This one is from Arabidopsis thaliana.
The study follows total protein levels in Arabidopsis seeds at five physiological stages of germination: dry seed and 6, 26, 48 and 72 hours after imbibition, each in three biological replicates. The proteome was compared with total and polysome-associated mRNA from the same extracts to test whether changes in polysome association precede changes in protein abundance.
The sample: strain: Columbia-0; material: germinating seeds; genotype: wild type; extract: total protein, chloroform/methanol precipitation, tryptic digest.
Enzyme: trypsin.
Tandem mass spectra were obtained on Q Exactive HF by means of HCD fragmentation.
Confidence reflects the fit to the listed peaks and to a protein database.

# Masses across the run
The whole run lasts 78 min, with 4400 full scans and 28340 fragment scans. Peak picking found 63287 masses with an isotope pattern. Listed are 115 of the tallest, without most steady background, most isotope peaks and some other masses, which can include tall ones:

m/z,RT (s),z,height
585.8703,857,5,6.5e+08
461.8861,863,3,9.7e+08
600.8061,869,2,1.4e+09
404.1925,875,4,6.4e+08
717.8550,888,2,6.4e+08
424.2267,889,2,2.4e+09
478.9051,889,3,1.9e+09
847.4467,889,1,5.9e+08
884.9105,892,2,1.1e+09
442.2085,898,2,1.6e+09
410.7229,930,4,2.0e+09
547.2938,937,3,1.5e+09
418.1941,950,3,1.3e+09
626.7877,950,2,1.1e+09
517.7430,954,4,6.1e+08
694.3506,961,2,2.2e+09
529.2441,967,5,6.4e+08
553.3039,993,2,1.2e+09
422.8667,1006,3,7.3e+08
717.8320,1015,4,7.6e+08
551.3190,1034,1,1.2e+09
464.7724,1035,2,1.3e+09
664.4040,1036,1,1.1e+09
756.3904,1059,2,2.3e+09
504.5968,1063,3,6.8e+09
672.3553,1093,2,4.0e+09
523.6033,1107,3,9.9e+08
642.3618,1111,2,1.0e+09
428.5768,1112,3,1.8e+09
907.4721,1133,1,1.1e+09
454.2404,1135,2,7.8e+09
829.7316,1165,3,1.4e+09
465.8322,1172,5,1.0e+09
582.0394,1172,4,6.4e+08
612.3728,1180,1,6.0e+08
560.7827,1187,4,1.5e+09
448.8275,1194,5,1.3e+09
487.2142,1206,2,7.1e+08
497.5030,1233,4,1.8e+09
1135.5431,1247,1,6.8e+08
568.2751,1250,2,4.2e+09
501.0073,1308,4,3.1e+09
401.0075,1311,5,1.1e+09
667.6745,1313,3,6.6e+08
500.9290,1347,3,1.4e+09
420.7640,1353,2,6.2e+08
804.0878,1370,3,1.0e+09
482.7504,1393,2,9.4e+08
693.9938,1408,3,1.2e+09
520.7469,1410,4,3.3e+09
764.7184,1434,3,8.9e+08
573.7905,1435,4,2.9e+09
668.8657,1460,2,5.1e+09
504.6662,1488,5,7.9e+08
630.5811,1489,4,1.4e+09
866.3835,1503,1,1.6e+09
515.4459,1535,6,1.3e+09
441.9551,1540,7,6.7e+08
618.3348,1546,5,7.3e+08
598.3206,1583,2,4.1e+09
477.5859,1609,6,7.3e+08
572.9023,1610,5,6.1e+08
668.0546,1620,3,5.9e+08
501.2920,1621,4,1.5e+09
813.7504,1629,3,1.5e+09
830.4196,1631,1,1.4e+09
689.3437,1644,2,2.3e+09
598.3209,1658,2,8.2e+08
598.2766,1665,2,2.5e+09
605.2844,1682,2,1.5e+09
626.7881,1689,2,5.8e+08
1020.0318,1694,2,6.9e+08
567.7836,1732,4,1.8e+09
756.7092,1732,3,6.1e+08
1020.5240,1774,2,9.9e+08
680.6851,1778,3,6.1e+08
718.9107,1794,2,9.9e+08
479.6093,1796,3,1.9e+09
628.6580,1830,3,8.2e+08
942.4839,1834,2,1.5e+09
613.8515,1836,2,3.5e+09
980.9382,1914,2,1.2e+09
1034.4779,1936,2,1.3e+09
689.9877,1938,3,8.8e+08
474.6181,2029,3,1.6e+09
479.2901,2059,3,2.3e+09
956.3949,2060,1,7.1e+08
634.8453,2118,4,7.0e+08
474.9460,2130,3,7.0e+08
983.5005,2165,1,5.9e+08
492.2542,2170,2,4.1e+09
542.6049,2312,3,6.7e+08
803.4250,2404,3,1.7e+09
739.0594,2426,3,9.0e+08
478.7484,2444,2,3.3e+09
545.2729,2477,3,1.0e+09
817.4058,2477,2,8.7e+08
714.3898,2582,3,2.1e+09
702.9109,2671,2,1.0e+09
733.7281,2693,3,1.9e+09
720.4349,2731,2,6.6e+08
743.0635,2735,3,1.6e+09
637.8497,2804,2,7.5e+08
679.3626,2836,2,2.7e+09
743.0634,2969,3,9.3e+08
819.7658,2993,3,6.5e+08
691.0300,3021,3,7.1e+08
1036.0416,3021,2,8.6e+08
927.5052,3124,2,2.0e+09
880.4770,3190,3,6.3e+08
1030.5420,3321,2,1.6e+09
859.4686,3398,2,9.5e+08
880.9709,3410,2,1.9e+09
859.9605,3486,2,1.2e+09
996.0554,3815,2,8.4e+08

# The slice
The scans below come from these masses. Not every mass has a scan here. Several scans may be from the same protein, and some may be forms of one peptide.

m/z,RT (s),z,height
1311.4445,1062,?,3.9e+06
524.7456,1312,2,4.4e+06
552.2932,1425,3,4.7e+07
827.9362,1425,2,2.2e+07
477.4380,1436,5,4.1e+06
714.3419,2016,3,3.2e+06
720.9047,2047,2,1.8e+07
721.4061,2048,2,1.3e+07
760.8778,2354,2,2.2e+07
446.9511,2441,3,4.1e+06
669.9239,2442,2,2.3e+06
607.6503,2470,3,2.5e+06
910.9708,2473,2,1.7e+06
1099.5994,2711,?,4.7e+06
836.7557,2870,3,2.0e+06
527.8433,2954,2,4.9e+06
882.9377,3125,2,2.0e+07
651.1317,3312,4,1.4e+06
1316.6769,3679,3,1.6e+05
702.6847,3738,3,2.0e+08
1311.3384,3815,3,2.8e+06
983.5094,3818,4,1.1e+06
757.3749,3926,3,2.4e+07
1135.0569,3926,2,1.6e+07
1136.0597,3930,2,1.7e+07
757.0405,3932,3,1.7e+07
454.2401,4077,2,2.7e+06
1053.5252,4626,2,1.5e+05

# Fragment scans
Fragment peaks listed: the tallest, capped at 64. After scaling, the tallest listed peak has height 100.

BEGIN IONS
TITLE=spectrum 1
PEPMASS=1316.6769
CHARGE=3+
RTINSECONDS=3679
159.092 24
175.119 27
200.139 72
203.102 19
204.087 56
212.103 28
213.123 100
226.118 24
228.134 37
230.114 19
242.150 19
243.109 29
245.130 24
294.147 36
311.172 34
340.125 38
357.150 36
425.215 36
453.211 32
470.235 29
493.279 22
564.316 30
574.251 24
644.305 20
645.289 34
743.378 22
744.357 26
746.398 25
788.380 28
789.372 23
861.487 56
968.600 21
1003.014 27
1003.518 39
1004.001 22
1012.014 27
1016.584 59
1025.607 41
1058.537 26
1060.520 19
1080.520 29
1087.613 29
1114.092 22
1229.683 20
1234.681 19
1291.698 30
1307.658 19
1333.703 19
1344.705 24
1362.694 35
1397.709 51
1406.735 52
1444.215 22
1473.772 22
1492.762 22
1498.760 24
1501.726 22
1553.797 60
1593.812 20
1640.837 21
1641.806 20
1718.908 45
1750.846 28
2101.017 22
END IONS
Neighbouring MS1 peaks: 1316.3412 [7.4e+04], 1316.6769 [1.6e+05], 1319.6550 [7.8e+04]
Fragment matches: 212.103: b2-H2O, 230.114: b2, 242.150: AVA internal, 294.147: y2, 311.172: b3-H2O, 574.251: b5-NH3, 644.305: b6-H2O, 645.289: b6-NH3, 743.378: b7-H2O, 744.357: b7-NH3, 1058.537: y9, 1060.520: b10, 1362.694: y26²⁺, 1397.709: y12, 1444.215: y27²⁺, 1498.760: y13, 1501.726: y28²⁺, 1593.812: y30²⁺, 1640.837: y15
Call: QTVFDAVALDYPN[Deamidated]VTVITDATAAATPEIHTANILDM[Oxidation]K isolated at M+1 (fairly confident, 90%)
From: Probable inactive nicotinamidase At3g16190 (At3g16190, Q93Z51)

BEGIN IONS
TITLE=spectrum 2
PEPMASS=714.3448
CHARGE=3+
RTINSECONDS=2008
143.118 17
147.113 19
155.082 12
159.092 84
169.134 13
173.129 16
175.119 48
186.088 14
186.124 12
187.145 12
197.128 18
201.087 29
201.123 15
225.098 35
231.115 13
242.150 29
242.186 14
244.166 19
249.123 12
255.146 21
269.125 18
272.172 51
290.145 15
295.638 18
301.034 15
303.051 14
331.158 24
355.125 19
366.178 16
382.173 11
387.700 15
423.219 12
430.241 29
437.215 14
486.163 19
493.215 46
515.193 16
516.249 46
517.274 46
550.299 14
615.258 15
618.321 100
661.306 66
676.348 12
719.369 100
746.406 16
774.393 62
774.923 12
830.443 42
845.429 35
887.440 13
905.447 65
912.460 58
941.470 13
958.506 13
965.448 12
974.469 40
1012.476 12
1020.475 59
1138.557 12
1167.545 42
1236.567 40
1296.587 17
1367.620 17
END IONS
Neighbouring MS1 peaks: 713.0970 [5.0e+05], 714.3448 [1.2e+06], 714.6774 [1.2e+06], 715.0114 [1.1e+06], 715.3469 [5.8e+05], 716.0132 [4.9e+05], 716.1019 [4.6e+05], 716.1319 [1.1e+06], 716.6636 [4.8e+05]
Fragment matches: 155.082: PG internal, 159.092: imm. W, 175.119: y1, 201.087: AE internal, 225.098: b2, 255.146: y2-NH3, 269.125: PGN internal, 272.172: y2, 295.638: b6²⁺, 331.158: b7²⁺, 366.178: PGNP internal, 387.700: b8²⁺, 423.219: b9²⁺, 430.241: y4, 437.215: PGNPA internal, 493.215: b5, 517.274: y5, 550.299: PGNPAI internal, 618.321: y6, 661.306: b7, 719.369: y7, 774.393: b8, 845.429: b9, 887.440: y8-H2O, 905.447: y8, 974.469: b10, 1020.475: y9, 1167.545: y10, 1236.567: b12, 1296.587: y11, 1367.620: y12
Call: SHPGNPAIAEFDWTTSGTPR (confident, 99%)
From: Methyl-CpG-binding domain-containing protein 11 (MBD11, Q9LW00)

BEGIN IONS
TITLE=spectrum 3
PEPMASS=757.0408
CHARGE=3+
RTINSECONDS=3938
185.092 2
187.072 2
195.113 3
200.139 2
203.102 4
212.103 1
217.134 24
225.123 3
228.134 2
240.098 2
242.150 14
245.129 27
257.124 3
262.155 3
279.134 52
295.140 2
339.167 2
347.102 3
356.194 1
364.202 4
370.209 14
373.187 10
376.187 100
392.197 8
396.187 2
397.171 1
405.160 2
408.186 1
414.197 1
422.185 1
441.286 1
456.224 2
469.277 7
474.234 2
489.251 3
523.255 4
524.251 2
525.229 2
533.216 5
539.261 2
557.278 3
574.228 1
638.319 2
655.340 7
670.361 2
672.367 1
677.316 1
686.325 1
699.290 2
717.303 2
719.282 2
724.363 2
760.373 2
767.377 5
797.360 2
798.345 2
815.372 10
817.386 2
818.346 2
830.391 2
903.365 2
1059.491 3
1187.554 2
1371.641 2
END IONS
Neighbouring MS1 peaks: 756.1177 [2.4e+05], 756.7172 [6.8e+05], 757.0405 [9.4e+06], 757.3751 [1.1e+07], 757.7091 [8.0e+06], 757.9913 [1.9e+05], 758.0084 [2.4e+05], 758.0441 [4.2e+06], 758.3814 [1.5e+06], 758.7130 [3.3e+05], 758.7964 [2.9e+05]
Fragment matches: 185.092: TT-H2O internal, 187.072: GE internal, 195.113: PP internal, 200.139: QV-CO internal, 203.102: TT internal, 217.134: PF-CO internal, 225.123: b2-NH3, 228.134: QV internal, 242.150: b2, 245.129: PF internal, 257.124: QQ internal, 279.134: y2, 347.102: GEC[Carbamidomethyl] internal, 356.194: QQV internal, 370.209: b3, 373.187: PFQ internal, 376.187: y3, 392.197: PFF internal, 405.160: C[Carbamidomethyl]PF internal, 414.197: QVGE internal, 441.286: a4, 469.277: b4, 474.234: PFQT internal, 489.251: PFFP internal, 523.255: y4, 533.216: C[Carbamidomethyl]PFQ internal, 638.319: b6-NH3, 655.340: b6, 767.377: y6, 797.360: b7-H2O, 798.345: b7-NH3, 815.372: b7, 1059.491: b9, 1187.554: b10, 1371.641: b12-H2O
Call: IQQVGEC[Carbamidomethyl]PFQTTIPFFPPY (confident, 99%)
From: 2S seed storage protein 3 (AT2S3, P15459) (or a close relative)

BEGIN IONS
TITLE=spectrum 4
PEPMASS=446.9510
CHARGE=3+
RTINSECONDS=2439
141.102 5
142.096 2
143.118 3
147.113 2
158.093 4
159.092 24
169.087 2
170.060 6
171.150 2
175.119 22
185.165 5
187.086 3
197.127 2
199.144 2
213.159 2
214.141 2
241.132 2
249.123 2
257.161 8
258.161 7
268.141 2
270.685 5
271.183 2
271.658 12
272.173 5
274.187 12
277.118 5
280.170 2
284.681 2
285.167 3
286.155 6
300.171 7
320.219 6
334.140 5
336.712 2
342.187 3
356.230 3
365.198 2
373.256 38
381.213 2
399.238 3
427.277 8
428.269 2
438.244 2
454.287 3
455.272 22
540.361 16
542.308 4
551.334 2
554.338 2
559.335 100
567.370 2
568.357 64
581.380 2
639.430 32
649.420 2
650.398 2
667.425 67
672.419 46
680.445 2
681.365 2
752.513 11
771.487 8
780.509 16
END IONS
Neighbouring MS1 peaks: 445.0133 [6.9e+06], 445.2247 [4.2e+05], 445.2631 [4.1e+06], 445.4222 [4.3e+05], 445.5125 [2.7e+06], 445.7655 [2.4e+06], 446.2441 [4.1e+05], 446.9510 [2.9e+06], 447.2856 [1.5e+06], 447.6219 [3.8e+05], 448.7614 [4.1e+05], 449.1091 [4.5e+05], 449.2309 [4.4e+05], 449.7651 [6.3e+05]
Fragment matches: 158.093: y1-NH3, 159.092: imm. W, 171.150: VV-CO internal, 175.119: y1, 185.165: LV-CO internal, 199.144: VV internal, 213.159: LV internal, 257.161: y2-NH3, 258.161: WV-CO internal, 268.141: b2-NH3, 271.658: y4-NH3²⁺, 272.173: IW-CO internal, 274.187: y2, 280.170: y4²⁺, 284.681: b5²⁺, 285.167: b2, 286.155: WV internal, 300.171: IW internal, 336.712: y5²⁺, 342.187: b3, 356.230: y3-NH3, 373.256: y3, 399.238: VIW internal, 427.277: a4, 438.244: b4-NH3, 455.272: b4, 540.361: a5, 542.308: y4-NH3, 551.334: b5-NH3, 559.335: y4, 568.357: b5, 639.430: a6, 649.420: b6-H2O, 650.398: b6-NH3, 667.425: b6, 672.419: y5, 752.513: a7, 771.487: y6, 780.509: b7
Call: QRGILVIWVVR (confident, 99%)
From: Probable inactive nicotinamidase At3g16190 (At3g16190, Q93Z51)

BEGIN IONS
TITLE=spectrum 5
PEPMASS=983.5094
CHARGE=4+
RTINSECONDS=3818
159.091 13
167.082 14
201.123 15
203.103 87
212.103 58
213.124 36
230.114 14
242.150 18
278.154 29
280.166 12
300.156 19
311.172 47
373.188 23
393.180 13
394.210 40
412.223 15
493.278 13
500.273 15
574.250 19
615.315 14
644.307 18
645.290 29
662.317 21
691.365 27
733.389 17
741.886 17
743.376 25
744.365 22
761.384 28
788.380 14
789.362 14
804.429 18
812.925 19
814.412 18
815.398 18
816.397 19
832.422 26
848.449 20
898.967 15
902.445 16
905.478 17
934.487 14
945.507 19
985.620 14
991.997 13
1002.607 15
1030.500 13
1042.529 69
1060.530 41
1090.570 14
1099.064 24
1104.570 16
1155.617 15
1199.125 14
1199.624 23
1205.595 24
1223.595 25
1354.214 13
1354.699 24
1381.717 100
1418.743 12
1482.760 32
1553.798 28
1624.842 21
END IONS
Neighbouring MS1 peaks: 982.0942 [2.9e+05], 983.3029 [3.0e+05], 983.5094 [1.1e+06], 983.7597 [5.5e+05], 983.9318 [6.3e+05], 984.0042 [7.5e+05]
Fragment matches: 201.123: TV internal, 212.103: b2-H2O, 230.114: b2, 242.150: AVA internal, 278.154: y2, 300.156: ALD internal, 311.172: b3-H2O, 393.180: y3, 394.210: y7-NH3²⁺, 412.223: PNVT internal, 574.250: b5-NH3, 644.307: b6-H2O, 645.290: b6-NH3, 662.317: b6, 691.365: y12²⁺, 733.389: y6, 741.886: y13²⁺, 743.376: b7-H2O, 744.365: b7-NH3, 761.384: b7, 804.429: y7, 812.925: y15²⁺, 814.412: b8-H2O, 815.398: b8-NH3, 816.397: b8-NH3 isotope, 832.422: b8, 848.449: y16²⁺, 898.967: y17²⁺, 905.478: y8, 934.487: y18²⁺, 945.507: b9, 991.997: y19²⁺, 1042.529: y9, 1060.530: b10, 1099.064: y21²⁺, 1155.617: y10, 1199.125: y23²⁺, 1199.624: y23²⁺ isotope, 1205.595: b11-H2O, 1223.595: b11, 1354.214: y26²⁺, 1381.717: y12, 1482.760: y13, 1553.798: y14, 1624.842: y15
Call: QTVFDAVALDYPNVTVITDATAAATPEIHTANILDMK isolated at M+1 (fairly confident, 90%) or QTVFDAVALDYPN[Deamidated]VTVITDATAAATPEIHTANILDMK (doubtful, 10%)
Deamidation and a 13C precursor both add about 1 Da.
From: Probable inactive nicotinamidase At3g16190 (At3g16190, Q93Z51)

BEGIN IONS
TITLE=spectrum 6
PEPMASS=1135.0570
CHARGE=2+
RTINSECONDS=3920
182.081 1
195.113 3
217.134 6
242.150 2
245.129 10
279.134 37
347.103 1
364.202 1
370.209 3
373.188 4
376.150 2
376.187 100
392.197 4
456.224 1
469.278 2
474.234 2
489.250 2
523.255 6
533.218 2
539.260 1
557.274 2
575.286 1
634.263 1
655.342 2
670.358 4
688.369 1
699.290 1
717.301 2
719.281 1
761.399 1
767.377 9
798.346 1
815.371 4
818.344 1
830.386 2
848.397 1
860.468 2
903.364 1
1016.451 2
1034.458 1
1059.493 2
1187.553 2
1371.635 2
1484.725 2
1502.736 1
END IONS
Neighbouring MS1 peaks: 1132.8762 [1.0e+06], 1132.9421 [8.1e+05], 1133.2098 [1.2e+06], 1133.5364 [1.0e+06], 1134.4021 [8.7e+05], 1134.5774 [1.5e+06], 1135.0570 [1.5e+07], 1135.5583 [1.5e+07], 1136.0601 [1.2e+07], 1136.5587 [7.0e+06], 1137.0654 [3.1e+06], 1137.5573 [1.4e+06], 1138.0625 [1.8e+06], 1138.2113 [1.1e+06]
The same neutral mass as scan 3, at another charge and at about the same time. Recurring here: that scan's b6, b7, b9, b10, y2, y3, y4 and y6.
Fragment matches: 182.081: y1, 195.113: PP internal, 217.134: PF-CO internal, 242.150: b2, 245.129: PF internal, 279.134: y2, 347.103: GEC[Carbamidomethyl] internal, 370.209: b3, 373.188: PFQ internal, 376.187: y3, 392.197: PFF internal, 469.278: b4, 474.234: PFQT internal, 489.250: PFFP internal, 523.255: y4, 533.218: C[Carbamidomethyl]PFQ internal, 575.286: PFQTT internal, 655.342: b6, 688.369: PFQTTI internal, 767.377: y6, 798.346: b7-NH3, 815.371: b7, 1059.493: b9, 1187.553: b10, 1371.635: b12-H2O, 1484.725: b13-H2O, 1502.736: b13
Call: IQQVGEC[Carbamidomethyl]PFQTTIPFFPPY (confident, 99%)
From: 2S seed storage protein 3 (AT2S3, P15459) (or a close relative)

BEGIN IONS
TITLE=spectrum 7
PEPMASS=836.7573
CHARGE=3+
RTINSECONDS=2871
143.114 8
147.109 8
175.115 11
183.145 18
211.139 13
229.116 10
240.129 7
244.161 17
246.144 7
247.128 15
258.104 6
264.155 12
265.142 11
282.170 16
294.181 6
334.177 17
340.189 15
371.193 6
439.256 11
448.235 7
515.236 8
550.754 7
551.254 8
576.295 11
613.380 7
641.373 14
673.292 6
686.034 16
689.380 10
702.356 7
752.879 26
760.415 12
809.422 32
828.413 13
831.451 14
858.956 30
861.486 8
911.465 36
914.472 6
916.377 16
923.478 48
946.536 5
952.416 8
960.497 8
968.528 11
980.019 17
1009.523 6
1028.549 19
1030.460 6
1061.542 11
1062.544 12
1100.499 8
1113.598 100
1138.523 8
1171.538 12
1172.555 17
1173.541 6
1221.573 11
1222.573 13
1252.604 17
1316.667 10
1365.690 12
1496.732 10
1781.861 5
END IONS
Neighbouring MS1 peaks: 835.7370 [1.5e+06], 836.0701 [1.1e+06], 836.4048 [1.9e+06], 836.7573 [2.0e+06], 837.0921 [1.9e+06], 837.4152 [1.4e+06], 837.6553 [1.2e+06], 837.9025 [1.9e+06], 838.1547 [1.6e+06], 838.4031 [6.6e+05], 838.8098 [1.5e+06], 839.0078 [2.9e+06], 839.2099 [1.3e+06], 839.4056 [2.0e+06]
Fragment matches: 1009.523: y8, 1252.604: y10, 1365.690: y11, 1496.732: y12, 1781.861: y15
Call: GTVGAELVDGLMINEEDDYKIVK (fairly confident, 90%)
From: Probable inactive nicotinamidase At3g16190 (At3g16190, Q93Z51)

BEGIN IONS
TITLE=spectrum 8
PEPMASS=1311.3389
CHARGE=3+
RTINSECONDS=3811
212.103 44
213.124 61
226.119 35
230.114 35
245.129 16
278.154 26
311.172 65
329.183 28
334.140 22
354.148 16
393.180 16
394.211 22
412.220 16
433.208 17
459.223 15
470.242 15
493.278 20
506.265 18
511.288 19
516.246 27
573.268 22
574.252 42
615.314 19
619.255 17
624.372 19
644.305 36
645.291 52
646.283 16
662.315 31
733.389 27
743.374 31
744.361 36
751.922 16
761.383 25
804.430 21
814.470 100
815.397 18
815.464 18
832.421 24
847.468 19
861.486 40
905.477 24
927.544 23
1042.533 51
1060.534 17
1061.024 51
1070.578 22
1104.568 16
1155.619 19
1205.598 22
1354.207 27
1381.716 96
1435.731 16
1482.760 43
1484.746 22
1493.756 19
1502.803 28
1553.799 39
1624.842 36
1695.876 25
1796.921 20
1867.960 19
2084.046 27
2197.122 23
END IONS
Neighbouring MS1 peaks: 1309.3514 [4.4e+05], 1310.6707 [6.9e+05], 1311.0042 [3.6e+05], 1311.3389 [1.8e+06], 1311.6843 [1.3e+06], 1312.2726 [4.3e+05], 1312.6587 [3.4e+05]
Fragment matches: 212.103: b2-H2O, 230.114: b2, 278.154: y2, 311.172: b3-H2O, 329.183: b3, 334.140: FDA internal, 393.180: y3, 412.220: PNVT internal, 433.208: VFDA internal, 459.223: b4-NH3, 506.265: y4, 511.288: PNVTV internal, 573.268: b5-H2O, 574.252: b5-NH3, 624.372: PNVTVI internal, 644.305: b6-H2O, 645.291: b6-NH3, 662.315: b6, 733.389: y6, 743.374: b7-H2O, 744.361: b7-NH3, 761.383: b7, 804.430: y7, 815.397: b8-NH3, 832.421: b8, 905.477: y8, 1042.533: y9, 1060.534: b10, 1155.619: y10, 1354.207: y26²⁺, 1381.716: y12, 1435.731: y27²⁺, 1482.760: y13, 1484.746: y28-NH3²⁺, 1553.799: y14, 1624.842: y15, 1695.876: y16, 1796.921: y17, 1867.960: y18, 2084.046: y20, 2197.122: y21
Call: QTVFDAVALDYPNVTVITDATAAATPEIHTANILDMK isolated at M+2 (confident, 99%)
From: Probable inactive nicotinamidase At3g16190 (At3g16190, Q93Z51)

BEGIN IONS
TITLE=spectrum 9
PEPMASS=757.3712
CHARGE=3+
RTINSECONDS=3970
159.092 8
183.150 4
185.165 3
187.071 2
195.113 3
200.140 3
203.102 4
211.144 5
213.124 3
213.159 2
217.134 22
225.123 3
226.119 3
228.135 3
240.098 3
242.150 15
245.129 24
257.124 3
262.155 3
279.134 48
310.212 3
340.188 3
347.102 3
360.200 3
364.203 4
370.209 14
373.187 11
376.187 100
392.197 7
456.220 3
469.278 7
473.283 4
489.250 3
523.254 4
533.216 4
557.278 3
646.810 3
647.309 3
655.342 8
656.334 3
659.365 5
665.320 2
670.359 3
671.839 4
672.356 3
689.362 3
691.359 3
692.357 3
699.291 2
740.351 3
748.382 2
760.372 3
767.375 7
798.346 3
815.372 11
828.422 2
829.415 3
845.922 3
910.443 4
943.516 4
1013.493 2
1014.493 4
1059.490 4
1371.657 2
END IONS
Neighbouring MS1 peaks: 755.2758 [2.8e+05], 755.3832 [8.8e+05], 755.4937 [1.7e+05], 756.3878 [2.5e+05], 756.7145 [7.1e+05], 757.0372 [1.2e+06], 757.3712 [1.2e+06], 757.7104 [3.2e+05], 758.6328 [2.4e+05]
Fragment matches: 183.150: IP-CO internal, 187.071: GE internal, 195.113: PP internal, 200.140: QV-CO internal, 203.102: TT internal, 211.144: IP internal, 217.134: PF-CO internal, 225.123: b2-NH3, 228.135: QV internal, 242.150: b2, 245.129: PF internal, 257.124: QQ internal, 279.134: y2, 347.102: GEC[Carbamidomethyl] internal, 370.209: b3, 373.187: PFQ internal, 376.187: y3, 392.197: PFF internal, 469.278: b4, 489.250: PFFP internal, 523.254: y4, 533.216: C[Carbamidomethyl]PFQ internal, 655.342: b6, 767.375: y6, 798.346: b7-NH3, 815.372: b7, 1059.490: b9
Call: IQQVGEC[Carbamidomethyl]PFQTTIPFFPPY isolated at M+1 (fairly confident, 90%) or IQQVGEC[Carbamidomethyl]PFQ[Deamidated]TTIPFFPPY (doubtful, 5%)
Deamidation and a 13C precursor both add about 1 Da.
From: 2S seed storage protein 3 (AT2S3, P15459) (or a close relative)

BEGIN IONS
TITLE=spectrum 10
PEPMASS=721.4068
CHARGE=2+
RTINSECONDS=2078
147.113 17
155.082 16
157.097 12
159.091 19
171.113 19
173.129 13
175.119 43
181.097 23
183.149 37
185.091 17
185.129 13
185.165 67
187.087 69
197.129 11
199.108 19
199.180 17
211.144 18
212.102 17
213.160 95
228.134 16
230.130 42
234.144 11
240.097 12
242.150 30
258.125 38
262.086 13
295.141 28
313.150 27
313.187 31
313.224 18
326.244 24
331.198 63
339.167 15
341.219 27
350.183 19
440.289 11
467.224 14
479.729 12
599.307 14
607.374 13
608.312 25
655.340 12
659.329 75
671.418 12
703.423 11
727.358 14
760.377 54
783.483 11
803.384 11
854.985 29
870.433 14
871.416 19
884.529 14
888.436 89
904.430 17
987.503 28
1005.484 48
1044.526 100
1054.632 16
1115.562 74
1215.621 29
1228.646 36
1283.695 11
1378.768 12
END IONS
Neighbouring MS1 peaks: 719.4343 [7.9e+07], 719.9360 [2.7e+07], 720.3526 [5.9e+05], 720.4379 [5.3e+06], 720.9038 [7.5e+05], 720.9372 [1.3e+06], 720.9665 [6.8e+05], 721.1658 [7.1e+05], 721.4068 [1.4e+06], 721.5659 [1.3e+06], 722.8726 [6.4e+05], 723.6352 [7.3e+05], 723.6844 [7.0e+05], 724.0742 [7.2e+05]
Fragment matches: 157.097: GV internal, 171.113: TP-CO internal, 175.119: y1, 181.097: TP-H2O internal, 185.129: IA internal, 185.165: a2, 199.108: TP internal, 212.102: PN internal, 213.160: b2, 228.134: VQ internal, 242.150: IAG internal, 295.141: TPN-H2O internal, 313.150: TPN internal, 326.244: b3, 341.219: VIAG internal, 659.329: y5, 760.377: y6, 870.433: y7-H2O, 871.416: y7-NH3, 888.436: y7, 987.503: y8, 1044.526: y9, 1115.562: y10, 1228.646: y11
Call: LVIAGVQTPNC[Carbamidomethyl]IR isolated at M+1 (confident, 99%)
From: Probable inactive nicotinamidase At3g16190 (At3g16190, Q93Z51)

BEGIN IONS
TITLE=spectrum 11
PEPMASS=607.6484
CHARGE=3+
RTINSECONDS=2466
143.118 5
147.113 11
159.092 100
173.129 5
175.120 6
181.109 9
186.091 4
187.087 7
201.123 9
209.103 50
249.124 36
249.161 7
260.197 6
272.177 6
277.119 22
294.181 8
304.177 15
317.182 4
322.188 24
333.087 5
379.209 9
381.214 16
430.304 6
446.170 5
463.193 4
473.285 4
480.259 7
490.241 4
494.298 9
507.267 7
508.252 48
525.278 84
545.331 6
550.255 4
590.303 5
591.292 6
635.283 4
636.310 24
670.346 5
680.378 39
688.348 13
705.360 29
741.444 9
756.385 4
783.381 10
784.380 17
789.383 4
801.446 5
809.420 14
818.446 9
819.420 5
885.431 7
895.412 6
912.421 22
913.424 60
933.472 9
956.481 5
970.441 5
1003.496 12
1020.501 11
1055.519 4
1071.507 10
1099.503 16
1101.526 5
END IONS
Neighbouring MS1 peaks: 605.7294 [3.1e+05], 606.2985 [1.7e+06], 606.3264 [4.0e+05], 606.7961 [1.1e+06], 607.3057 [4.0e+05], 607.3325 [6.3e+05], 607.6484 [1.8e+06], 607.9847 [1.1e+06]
Fragment matches: 147.113: y1, 260.197: y2, 430.304: y4, 545.331: y5, 670.346: b6-H2O, 688.348: b6, 705.360: y6, 818.446: y7, 933.472: y8, 1003.496: b9, 1020.501: y9
Call: SKIETELSDIC[Carbamidomethyl]DGILK (fairly confident, 90%)
From: 14-3-3-like protein GF14 chi (GRF1, P42643)

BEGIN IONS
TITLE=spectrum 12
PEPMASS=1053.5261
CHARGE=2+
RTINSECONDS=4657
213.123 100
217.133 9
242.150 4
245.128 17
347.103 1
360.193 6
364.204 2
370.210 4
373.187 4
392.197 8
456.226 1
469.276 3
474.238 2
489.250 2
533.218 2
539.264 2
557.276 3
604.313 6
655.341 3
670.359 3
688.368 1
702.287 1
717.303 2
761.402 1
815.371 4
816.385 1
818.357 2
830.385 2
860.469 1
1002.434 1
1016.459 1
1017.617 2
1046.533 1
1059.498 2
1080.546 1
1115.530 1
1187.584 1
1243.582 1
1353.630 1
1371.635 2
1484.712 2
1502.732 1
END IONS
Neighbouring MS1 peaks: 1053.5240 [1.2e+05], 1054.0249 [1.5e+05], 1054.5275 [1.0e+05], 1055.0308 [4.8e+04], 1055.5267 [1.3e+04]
Relative to scan 6, the neutral mass is about 163.06 Da lighter. Shared peaks include scan 6's b2, b3, b4, b6, b7, b9 and b13. Shifted by that mass: scan 6's y3 to 213.123 (y2 here), y4 to 360.193 (y3 here), y6 to 604.313 (y5 here).
Fragment matches: 213.123: y2, 217.133: PF-CO internal, 242.150: b2, 245.128: PF internal, 347.103: GEC[Carbamidomethyl] internal, 360.193: y3, 370.210: b3, 373.187: PFQ internal, 392.197: PFF internal, 469.276: b4, 474.238: PFQT internal, 489.250: y4-H2O, 533.218: C[Carbamidomethyl]PFQ internal, 604.313: y5, 655.341: b6, 688.368: PFQTTI internal, 815.371: b7, 1059.498: b9, 1371.635: b12-H2O, 1484.712: b13-H2O, 1502.732: b13
Call: IQQVGEC[Carbamidomethyl]PFQTTIPFFPP (confident, 99%)
From: 2S seed storage protein 3 (AT2S3, P15459) (or a close relative)

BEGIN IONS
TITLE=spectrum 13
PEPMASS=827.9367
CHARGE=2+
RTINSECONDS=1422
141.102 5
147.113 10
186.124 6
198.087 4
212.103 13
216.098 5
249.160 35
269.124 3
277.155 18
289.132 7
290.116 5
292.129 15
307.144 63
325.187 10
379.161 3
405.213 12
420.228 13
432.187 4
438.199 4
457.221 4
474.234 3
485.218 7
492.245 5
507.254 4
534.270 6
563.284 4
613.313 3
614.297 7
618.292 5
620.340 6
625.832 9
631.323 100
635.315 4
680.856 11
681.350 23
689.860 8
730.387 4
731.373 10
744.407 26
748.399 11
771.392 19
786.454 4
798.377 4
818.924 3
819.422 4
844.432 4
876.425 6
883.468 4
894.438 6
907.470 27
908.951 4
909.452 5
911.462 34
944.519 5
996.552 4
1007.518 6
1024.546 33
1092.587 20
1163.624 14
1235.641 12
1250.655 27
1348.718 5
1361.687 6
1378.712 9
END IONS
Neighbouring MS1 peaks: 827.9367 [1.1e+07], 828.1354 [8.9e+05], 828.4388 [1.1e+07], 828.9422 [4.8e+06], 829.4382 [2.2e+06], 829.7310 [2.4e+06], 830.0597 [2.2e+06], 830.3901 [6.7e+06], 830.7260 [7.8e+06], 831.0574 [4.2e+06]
Fragment matches: 147.113: y1, 198.087: QS-H2O internal, 212.103: PN internal, 216.098: QS internal, 249.160: a2, 277.155: b2, 289.132: y2-H2O, 290.116: y2-NH3, 292.129: YQ internal, 307.144: y2, 325.187: LPN internal, 379.161: YQS internal, 405.213: b3, 420.228: y3, 474.234: b4-H2O, 485.218: PNIC[Carbamidomethyl] internal, 492.245: b4, 507.254: SAK[Carbamidomethyl]Y internal, 534.270: y4, 563.284: b5, 614.297: y5-NH3, 625.832: y10²⁺, 631.323: y5, 680.856: y11-H2O²⁺, 681.350: y11-NH3²⁺, 689.860: y11²⁺, 730.387: b6-H2O, 731.373: b6-NH3, 744.407: y6, 748.399: b6, 771.392: y12²⁺, 818.924: precursor-H2O²⁺, 819.422: precursor-NH3²⁺, 883.468: a7, 894.438: b7-NH3, 907.470: y7, 911.462: b7, 996.552: a8, 1007.518: b8-NH3, 1024.546: b8, 1092.587: y8, 1163.624: y9, 1235.641: b10, 1250.655: y10, 1348.718: b11, 1361.687: y11-NH3, 1378.712: y11
Call: IYQSAK[Carbamidomethyl]YLPNIC[Carbamidomethyl]K (fairly confident, 90%)
From: 2S seed storage protein 3 (AT2S3, P15459)

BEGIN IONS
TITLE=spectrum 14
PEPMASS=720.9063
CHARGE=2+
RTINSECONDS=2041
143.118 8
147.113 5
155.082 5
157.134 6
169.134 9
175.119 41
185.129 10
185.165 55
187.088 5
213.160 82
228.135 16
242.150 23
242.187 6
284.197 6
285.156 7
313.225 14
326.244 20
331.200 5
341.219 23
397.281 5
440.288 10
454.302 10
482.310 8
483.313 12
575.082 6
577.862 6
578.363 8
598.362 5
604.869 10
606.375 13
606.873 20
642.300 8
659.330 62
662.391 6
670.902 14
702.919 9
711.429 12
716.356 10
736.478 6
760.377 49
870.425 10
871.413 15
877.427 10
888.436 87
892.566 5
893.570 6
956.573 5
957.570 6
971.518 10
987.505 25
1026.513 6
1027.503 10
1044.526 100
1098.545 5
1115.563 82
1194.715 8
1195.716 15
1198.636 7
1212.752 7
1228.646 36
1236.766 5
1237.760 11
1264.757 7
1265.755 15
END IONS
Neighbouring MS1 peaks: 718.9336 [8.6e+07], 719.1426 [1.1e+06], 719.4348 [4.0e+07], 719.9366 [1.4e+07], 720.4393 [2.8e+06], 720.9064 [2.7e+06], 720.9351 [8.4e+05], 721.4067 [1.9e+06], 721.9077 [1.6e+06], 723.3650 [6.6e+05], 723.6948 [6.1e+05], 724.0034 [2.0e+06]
Fragment matches: 157.134: IA-CO internal, 175.119: y1, 185.129: IA internal, 185.165: a2, 213.160: b2, 228.135: VQ internal, 242.150: IAG internal, 284.197: VIA internal, 285.156: GVQ internal, 326.244: b3, 341.219: VIAG internal, 397.281: b4, 454.302: b5, 642.300: y5-NH3, 659.330: y5, 760.377: y6, 870.425: y7-H2O, 871.413: y7-NH3, 888.436: y7, 987.505: y8, 1026.513: y9-H2O, 1027.503: y9-NH3, 1044.526: y9, 1098.545: y10-NH3, 1115.563: y10, 1228.646: y11
Call: LVIAGVQTPNC[Carbamidomethyl]IR (confident, 99%)
From: Probable inactive nicotinamidase At3g16190 (At3g16190, Q93Z51)

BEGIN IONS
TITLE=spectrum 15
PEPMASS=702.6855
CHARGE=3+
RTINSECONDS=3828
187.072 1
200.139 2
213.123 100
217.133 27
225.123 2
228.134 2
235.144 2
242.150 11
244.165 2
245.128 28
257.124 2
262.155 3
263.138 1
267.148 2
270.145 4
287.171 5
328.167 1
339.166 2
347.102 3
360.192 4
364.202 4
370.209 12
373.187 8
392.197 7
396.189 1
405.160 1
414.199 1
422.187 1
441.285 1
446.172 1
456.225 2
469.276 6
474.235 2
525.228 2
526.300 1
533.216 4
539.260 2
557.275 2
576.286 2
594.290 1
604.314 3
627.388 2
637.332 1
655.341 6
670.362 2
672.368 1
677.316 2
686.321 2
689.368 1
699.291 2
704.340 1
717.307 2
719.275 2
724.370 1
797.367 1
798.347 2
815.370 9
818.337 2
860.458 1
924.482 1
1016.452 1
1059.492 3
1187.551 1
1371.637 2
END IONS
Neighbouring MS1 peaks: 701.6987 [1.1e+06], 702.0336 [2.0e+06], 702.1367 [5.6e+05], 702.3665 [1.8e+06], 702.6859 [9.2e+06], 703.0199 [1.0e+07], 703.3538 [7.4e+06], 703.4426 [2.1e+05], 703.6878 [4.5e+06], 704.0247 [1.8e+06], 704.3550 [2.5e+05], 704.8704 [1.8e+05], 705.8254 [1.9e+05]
Same neutral mass as scan 12, at another charge, but 14 min earlier. Shared peaks include that scan's b3, b4, b6, b7, b9, y2, y3 and y5.
Fragment matches: 187.072: GE internal, 200.139: QV-CO internal, 213.123: y2, 217.133: PF-CO internal, 225.123: b2-NH3, 228.134: QV internal, 242.150: b2, 245.128: PF internal, 257.124: QQ internal, 347.102: GEC[Carbamidomethyl] internal, 360.192: y3, 370.209: b3, 373.187: PFQ internal, 392.197: PFF internal, 405.160: C[Carbamidomethyl]PF internal, 414.199: QVGE internal, 441.285: a4, 446.172: VGEC[Carbamidomethyl] internal, 469.276: b4, 474.235: PFQT internal, 526.300: b5, 533.216: C[Carbamidomethyl]PFQ internal, 604.314: y5, 637.332: b6-H2O, 655.341: b6, 797.367: b7-H2O, 798.347: b7-NH3, 815.370: b7, 1059.492: b9, 1187.551: b10, 1371.637: b12-H2O
Call: IQQVGEC[Carbamidomethyl]PFQTTIPFFPP (confident, 99%)
From: 2S seed storage protein 3 (AT2S3, P15459) (or a close relative)

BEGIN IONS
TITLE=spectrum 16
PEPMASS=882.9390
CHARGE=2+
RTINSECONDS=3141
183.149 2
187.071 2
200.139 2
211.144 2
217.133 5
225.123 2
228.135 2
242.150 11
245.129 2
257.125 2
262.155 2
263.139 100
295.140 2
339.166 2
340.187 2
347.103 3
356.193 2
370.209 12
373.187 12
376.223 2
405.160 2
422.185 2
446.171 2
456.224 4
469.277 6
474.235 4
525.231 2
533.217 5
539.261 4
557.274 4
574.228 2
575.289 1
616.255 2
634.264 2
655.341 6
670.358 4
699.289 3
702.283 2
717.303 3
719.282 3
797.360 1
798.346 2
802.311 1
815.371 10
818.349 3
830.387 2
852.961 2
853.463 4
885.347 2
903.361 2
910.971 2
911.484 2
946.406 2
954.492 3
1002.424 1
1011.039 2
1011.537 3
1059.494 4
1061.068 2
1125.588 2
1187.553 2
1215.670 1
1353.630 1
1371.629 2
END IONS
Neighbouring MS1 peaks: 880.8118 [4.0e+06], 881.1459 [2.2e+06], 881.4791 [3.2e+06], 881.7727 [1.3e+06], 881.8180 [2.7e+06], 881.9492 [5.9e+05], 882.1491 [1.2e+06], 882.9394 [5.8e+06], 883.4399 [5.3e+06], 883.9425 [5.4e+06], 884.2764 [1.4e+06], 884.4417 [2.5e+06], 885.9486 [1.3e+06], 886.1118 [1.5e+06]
Against scan 15, this peptide measures about 341.17 Da lighter. Recurring here: that scan's b2, b3, b4, b6, b7, b9 and b10. Moved by the same mass: that scan's y5 to 263.139 (y2 here).
Fragment matches: 183.149: IP-CO internal, 187.071: GE internal, 200.139: QV-CO internal, 211.144: IP internal, 225.123: b2-NH3, 228.135: QV internal, 242.150: b2, 245.129: y2-H2O, 257.125: QQ internal, 263.139: y2, 347.103: GEC[Carbamidomethyl] internal, 356.193: QQV internal, 370.209: b3, 373.187: PFQ internal, 376.223: y3, 405.160: C[Carbamidomethyl]PF internal, 446.171: VGEC[Carbamidomethyl] internal, 469.277: b4, 474.235: PFQT internal, 533.217: C[Carbamidomethyl]PFQ internal, 655.341: b6, 797.360: b7-H2O, 798.346: b7-NH3, 815.371: b7, 1059.494: b9, 1187.553: b10, 1371.629: b12-H2O
Call: IQQVGEC[Carbamidomethyl]PFQTTIPF (confident, 99%)
From: 2S seed storage protein 3 (AT2S3, P15459) (or a close relative)

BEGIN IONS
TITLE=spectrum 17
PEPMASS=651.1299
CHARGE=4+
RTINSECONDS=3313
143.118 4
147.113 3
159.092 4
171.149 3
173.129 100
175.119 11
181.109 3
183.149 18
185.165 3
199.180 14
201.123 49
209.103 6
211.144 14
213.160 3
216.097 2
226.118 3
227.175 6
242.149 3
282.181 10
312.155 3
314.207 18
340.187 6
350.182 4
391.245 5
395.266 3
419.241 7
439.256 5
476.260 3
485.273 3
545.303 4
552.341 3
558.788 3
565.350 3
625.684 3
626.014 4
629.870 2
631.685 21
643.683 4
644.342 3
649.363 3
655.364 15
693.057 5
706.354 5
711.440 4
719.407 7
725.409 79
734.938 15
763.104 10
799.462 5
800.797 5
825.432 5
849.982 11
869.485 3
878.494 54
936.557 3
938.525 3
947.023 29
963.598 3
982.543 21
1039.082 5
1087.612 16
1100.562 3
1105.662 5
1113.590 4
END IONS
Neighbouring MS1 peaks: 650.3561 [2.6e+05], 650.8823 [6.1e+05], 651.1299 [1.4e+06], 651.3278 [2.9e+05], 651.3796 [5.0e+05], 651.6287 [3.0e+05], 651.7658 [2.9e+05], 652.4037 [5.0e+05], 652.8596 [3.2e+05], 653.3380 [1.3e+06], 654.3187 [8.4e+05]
Fragment matches: 173.129: a2, 175.119: y1, 181.109: AH-CO internal, 183.149: IP-CO internal, 185.165: VL-CO internal, 199.180: LI-CO internal, 201.123: b2, 209.103: AH internal, 211.144: IP internal, 213.160: VL internal, 227.175: LI internal, 242.149: AVA internal, 282.181: PIA internal, 314.207: b3, 340.187: EPL internal, 395.266: IPIA internal, 419.241: PIAH internal, 476.260: PIAHG internal, 565.350: y10²⁺, 629.870: y11²⁺, 631.685: y17³⁺, 655.364: y18³⁺, 693.057: y19³⁺, 725.409: y20³⁺, 734.938: y13²⁺, 763.104: y21³⁺, 799.462: y14²⁺, 800.797: y22³⁺, 849.982: y15²⁺, 869.485: y16-H2O²⁺, 878.494: y16²⁺, 947.023: y17²⁺, 982.543: y18²⁺, 1039.082: y19²⁺, 1087.612: y20²⁺
Call: TVLIPIAHGTEPLEAVAMITVLRR isolated at M+1 (confident, 99%)
From: Protein DJ-1 homolog A (DJ1A, Q9FPF0)

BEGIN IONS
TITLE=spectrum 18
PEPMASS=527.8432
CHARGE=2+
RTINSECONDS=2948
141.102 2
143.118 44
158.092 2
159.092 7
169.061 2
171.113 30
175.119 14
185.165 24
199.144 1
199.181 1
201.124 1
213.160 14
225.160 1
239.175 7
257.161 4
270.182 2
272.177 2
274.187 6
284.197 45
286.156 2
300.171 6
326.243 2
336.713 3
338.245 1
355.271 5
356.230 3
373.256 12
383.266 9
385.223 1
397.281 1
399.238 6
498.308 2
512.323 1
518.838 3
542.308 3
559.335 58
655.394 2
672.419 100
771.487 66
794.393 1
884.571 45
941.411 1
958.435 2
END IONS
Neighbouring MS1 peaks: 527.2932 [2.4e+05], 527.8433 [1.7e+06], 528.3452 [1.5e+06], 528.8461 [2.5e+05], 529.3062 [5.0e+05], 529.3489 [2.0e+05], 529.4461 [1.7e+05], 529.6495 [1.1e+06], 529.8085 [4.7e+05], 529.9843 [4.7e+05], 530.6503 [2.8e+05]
Compared with scan 4, this peptide measures about 284.16 Da lighter. Recurring here: scan 4's y1, y2, y3, y4, y5, y5²⁺ and y6. Shifted by that mass: scan 4's b4 to 171.113 (b2 here), b5 to 284.197 (b3 here), b6 to 383.266 (b4 here).
Fragment matches: 143.118: a2, 158.092: y1-NH3, 159.092: imm. W, 171.113: b2, 175.119: y1, 185.165: LV-CO internal, 199.144: VV internal, 213.160: LV internal, 257.161: y2-NH3, 272.177: IW-CO internal, 274.187: y2, 284.197: b3, 286.156: WV internal, 300.171: IW internal, 326.243: ILV internal, 336.713: y5²⁺, 355.271: a4, 356.230: y3-NH3, 373.256: y3, 383.266: b4, 385.223: WVV internal, 399.238: VIW internal, 498.308: VIWV internal, 512.323: LVIW internal, 518.838: precursor-H2O²⁺, 542.308: y4-NH3, 559.335: y4, 655.394: y5-NH3, 672.419: y5, 771.487: y6, 884.571: y7
Call: GILVIWVVR (confident, 99%)
From: Probable inactive nicotinamidase At3g16190 (At3g16190, Q93Z51)

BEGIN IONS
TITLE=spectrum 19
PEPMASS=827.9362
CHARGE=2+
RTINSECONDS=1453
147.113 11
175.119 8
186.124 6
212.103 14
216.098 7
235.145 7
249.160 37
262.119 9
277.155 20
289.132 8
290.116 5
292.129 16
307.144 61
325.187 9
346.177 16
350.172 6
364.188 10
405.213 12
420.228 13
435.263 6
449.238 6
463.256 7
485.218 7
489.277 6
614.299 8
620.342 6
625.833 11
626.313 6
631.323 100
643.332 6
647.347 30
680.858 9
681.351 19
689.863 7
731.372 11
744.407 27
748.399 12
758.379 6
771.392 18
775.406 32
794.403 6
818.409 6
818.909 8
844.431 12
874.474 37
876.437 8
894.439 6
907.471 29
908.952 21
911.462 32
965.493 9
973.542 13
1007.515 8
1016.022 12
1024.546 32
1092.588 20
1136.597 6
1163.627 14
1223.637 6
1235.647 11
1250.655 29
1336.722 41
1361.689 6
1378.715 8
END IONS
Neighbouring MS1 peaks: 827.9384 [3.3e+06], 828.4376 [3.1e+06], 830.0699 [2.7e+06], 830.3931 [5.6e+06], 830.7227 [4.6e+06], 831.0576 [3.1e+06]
The same precursor as scan 13. The peaks in common include that scan's y7, y8, y9, y10, y10²⁺, y11, y11²⁺ and y12²⁺.
Fragment matches: 147.113: y1, 212.103: PN internal, 216.098: QS internal, 249.160: a2, 277.155: b2, 289.132: y2-H2O, 290.116: y2-NH3, 292.129: YQ internal, 307.144: y2, 325.187: LPN internal, 405.213: b3, 420.228: y3, 485.218: PNIC[Carbamidomethyl] internal, 614.299: y5-NH3, 625.833: y10²⁺, 631.323: y5, 680.858: y11-H2O²⁺, 681.351: y11-NH3²⁺, 689.863: y11²⁺, 731.372: b6-NH3, 744.407: y6, 748.399: b6, 771.392: y12²⁺, 894.439: b7-NH3, 907.471: y7, 911.462: b7, 1007.515: b8-NH3, 1024.546: b8, 1092.588: y8, 1163.627: y9, 1235.647: b10, 1250.655: y10, 1361.689: y11-NH3, 1378.715: y11
Call: IYQSAK[Carbamidomethyl]YLPNIC[Carbamidomethyl]K (fairly confident, 90%)
From: 2S seed storage protein 3 (AT2S3, P15459)

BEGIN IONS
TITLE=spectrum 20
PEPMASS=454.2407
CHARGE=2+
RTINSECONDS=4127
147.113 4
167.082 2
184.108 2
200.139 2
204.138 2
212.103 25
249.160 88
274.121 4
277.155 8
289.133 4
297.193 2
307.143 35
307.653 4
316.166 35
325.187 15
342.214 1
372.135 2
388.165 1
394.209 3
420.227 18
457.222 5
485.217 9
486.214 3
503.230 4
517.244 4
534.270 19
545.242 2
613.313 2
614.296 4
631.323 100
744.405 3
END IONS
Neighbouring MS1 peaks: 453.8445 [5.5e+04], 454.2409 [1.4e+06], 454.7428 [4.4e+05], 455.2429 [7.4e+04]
Compared with scan 19, this peptide measures about 747.39 Da lighter. The peaks in common include scan 19's y1, y2, y3, y5 and y6. Moved by the same mass, divided by the ion's charge: scan 19's b8 to 277.155 (b2 here), y11²⁺ to 316.166 (y5²⁺ here).
Fragment matches: 147.113: y1, 184.108: PN-CO internal, 212.103: PN internal, 249.160: a2, 274.121: IC[Carbamidomethyl] internal, 277.155: b2, 289.133: y2-H2O, 307.143: y2, 307.653: y5-NH3²⁺, 316.166: y5²⁺, 325.187: LPN internal, 388.165: NIC[Carbamidomethyl] internal, 420.227: y3, 485.217: PNIC[Carbamidomethyl] internal, 517.244: y4-NH3, 534.270: y4, 614.296: y5-NH3, 631.323: y5, 744.405: y6
Call: YLPNIC[Carbamidomethyl]K (confident, 99%)
From: 2S seed storage protein 3 (AT2S3, P15459) (or a close relative)

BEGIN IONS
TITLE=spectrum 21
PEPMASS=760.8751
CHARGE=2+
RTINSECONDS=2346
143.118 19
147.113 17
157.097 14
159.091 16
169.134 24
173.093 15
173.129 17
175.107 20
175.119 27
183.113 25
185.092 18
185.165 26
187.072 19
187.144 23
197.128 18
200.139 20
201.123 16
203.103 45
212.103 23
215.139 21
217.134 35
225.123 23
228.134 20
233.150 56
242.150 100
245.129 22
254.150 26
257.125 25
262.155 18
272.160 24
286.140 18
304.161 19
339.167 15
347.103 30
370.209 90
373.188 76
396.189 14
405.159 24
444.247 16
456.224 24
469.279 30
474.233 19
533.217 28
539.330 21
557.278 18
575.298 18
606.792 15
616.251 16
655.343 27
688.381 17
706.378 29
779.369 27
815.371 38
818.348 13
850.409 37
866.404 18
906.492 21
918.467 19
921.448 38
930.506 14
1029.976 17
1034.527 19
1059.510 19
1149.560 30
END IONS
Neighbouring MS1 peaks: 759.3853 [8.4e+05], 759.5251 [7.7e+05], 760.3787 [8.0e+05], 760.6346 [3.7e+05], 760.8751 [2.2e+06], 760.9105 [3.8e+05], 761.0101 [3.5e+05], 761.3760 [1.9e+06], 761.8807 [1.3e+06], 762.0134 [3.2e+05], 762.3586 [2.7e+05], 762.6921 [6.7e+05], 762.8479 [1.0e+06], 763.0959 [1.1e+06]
Relative to scan 16, the neutral mass is about 244.13 Da lighter. The peaks in common include scan 16's b2, b3, b4, b6 and b7.
Fragment matches: 215.139: y2-H2O, 225.123: b2-NH3, 233.150: y2, 242.150: b2, 286.140: VGE internal, 347.103: GEC[Carbamidomethyl] internal, 370.209: b3, 373.188: PFQ internal, 405.159: C[Carbamidomethyl]PF internal, 444.247: y4-H2O, 469.279: b4, 474.233: PFQT internal, 533.217: C[Carbamidomethyl]PFQ internal, 655.343: b6, 706.378: y6, 815.371: b7, 866.404: y7
Call: IQQVGEC[Carbamidomethyl]PFQTTI (confident, 99%)
From: 2S seed storage protein 3 (AT2S3, P15459) (or a close relative)

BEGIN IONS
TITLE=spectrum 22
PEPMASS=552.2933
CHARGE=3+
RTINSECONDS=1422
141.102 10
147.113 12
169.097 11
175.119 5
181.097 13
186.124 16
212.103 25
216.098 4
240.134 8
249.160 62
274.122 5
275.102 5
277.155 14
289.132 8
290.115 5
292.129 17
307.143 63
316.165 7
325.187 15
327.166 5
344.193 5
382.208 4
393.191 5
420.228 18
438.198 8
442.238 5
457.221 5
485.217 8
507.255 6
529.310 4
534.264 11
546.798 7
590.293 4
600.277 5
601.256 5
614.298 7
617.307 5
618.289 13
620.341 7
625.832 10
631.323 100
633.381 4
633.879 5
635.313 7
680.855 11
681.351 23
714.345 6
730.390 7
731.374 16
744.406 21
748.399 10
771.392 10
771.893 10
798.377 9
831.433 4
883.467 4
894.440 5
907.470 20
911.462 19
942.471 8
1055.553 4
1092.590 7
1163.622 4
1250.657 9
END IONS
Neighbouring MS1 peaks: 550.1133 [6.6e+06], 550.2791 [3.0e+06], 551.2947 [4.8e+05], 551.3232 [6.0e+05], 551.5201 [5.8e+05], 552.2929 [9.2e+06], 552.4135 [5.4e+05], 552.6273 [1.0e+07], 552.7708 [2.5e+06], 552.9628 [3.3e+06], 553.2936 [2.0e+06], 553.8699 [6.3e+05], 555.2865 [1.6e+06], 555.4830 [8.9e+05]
The same neutral mass as scan 19, in a different charge state. Recurring here: that scan's y5, y6, y7, y8, y9, y10, y10²⁺ and y12²⁺.
Fragment matches: 147.113: y1, 212.103: PN internal, 216.098: QS internal, 249.160: a2, 274.122: IC[Carbamidomethyl] internal, 277.155: b2, 289.132: y2-H2O, 290.115: y2-NH3, 292.129: YQ internal, 307.143: y2, 316.165: y5²⁺, 325.187: LPN internal, 344.193: SAK[Carbamidomethyl] internal, 420.228: y3, 485.217: PNIC[Carbamidomethyl] internal, 507.255: SAK[Carbamidomethyl]Y internal, 546.798: y8²⁺, 614.298: y5-NH3, 625.832: y10²⁺, 631.323: y5, 680.855: y11-H2O²⁺, 681.351: y11-NH3²⁺, 730.390: b6-H2O, 731.374: b6-NH3, 744.406: y6, 748.399: b6, 771.392: y12²⁺, 771.893: y12²⁺ isotope, 883.467: a7, 894.440: b7-NH3, 907.470: y7, 911.462: b7, 1092.590: y8, 1163.622: y9, 1250.657: y10
Call: IYQSAK[Carbamidomethyl]YLPNIC[Carbamidomethyl]K (fairly confident, 90%)
From: 2S seed storage protein 3 (AT2S3, P15459)

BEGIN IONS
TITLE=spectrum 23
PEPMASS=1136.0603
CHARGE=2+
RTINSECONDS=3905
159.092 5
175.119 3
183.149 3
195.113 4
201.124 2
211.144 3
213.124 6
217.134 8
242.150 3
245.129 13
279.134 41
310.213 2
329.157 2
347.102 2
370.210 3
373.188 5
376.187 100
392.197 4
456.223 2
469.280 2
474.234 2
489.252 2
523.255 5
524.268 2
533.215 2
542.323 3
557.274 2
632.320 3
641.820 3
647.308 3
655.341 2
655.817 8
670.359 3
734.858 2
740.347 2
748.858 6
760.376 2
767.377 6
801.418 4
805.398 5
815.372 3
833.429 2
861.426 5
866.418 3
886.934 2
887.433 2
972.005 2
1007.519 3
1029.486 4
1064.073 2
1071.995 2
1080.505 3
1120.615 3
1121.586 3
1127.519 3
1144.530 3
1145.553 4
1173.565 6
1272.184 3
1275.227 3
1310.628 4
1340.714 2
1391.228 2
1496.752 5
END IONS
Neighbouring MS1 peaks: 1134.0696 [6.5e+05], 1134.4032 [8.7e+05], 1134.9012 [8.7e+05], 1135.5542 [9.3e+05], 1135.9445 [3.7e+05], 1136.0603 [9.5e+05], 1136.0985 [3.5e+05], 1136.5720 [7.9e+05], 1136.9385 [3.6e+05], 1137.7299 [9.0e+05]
Fragment matches: 183.149: IP-CO internal, 195.113: PP internal, 211.144: IP internal, 217.134: PF-CO internal, 242.150: b2, 245.129: PF internal, 279.134: y2, 347.102: GEC[Carbamidomethyl] internal, 370.210: b3, 373.188: PFQ internal, 376.187: y3, 392.197: PFF internal, 469.280: b4, 474.234: PFQT internal, 489.252: PFFP internal, 523.255: y4, 533.215: C[Carbamidomethyl]PFQ internal, 655.341: b6, 767.377: y6, 815.372: b7
Call: IQQVGEC[Carbamidomethyl]PFQTTIPFFPPY isolated at M+2 (confident, 98%)
From: 2S seed storage protein 3 (AT2S3, P15459) (or a close relative)

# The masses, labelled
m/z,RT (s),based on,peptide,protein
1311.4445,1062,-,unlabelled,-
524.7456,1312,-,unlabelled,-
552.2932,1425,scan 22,IYQSAK[Carbamidomethyl]YLPNIC[Carbamidomethyl]K,AT2S3
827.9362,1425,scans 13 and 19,IYQSAK[Carbamidomethyl]YLPNIC[Carbamidomethyl]K,AT2S3
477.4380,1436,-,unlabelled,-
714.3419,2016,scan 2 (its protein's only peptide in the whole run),SHPGNPAIAEFDWTTSGTPR,MBD11 (rests on one peptide)
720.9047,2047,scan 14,LVIAGVQTPNC[Carbamidomethyl]IR,At3g16190
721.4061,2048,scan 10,LVIAGVQTPNC[Carbamidomethyl]IR isolated at M+1,At3g16190
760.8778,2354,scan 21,IQQVGEC[Carbamidomethyl]PFQTTI,AT2S3 (or a close relative)
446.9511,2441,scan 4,QRGILVIWVVR,At3g16190
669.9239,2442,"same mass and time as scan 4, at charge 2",QRGILVIWVVR,At3g16190
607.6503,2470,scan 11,SKIETELSDIC[Carbamidomethyl]DGILK,GRF1
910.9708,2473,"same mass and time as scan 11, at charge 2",SKIETELSDIC[Carbamidomethyl]DGILK,GRF1
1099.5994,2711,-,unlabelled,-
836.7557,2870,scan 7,GTVGAELVDGLMINEEDDYKIVK,At3g16190
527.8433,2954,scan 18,GILVIWVVR,At3g16190
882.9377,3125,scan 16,IQQVGEC[Carbamidomethyl]PFQTTIPF,AT2S3 (or a close relative)
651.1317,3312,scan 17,TVLIPIAHGTEPLEAVAMITVLRR isolated at M+1,DJ1A
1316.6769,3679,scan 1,QTVFDAVALDYPN[Deamidated]VTVITDATAAATPEIHTANILDM[Oxidation]K isolated at M+1,At3g16190
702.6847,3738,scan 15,IQQVGEC[Carbamidomethyl]PFQTTIPFFPP,AT2S3 (or a close relative)
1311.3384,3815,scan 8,QTVFDAVALDYPNVTVITDATAAATPEIHTANILDMK isolated at M+2,At3g16190
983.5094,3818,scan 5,QTVFDAVALDYPNVTVITDATAAATPEIHTANILDMK isolated at M+1,At3g16190
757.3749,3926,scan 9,IQQVGEC[Carbamidomethyl]PFQTTIPFFPPY isolated at M+1,AT2S3 (or a close relative)
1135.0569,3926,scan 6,IQQVGEC[Carbamidomethyl]PFQTTIPFFPPY,AT2S3 (or a close relative)
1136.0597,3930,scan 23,IQQVGEC[Carbamidomethyl]PFQTTIPFFPPY isolated at M+2,AT2S3 (or a close relative)
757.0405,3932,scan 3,IQQVGEC[Carbamidomethyl]PFQTTIPFFPPY,AT2S3 (or a close relative)
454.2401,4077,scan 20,YLPNIC[Carbamidomethyl]K,AT2S3 (or a close relative)
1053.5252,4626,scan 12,IQQVGEC[Carbamidomethyl]PFQTTIPFFPP,AT2S3 (or a close relative)

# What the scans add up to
- Scans 1, 4, 5, 7, 8, 10, 14 and 18: 5 peptides of Probable inactive nicotinamidase At3g16190 (At3g16190, Q93Z51). These scans cover residues 47-57, 85-107 and 130-179 of its 196 residues.
- Scans 3, 6, 9, 12, 13, 15, 16, 19, 20, 21, 22 and 23: 6 peptides of 2S seed storage protein 3 (AT2S3, P15459). These scans cover residues 132-163 of its 164 residues. 5 of the peptides could also come from a close relative.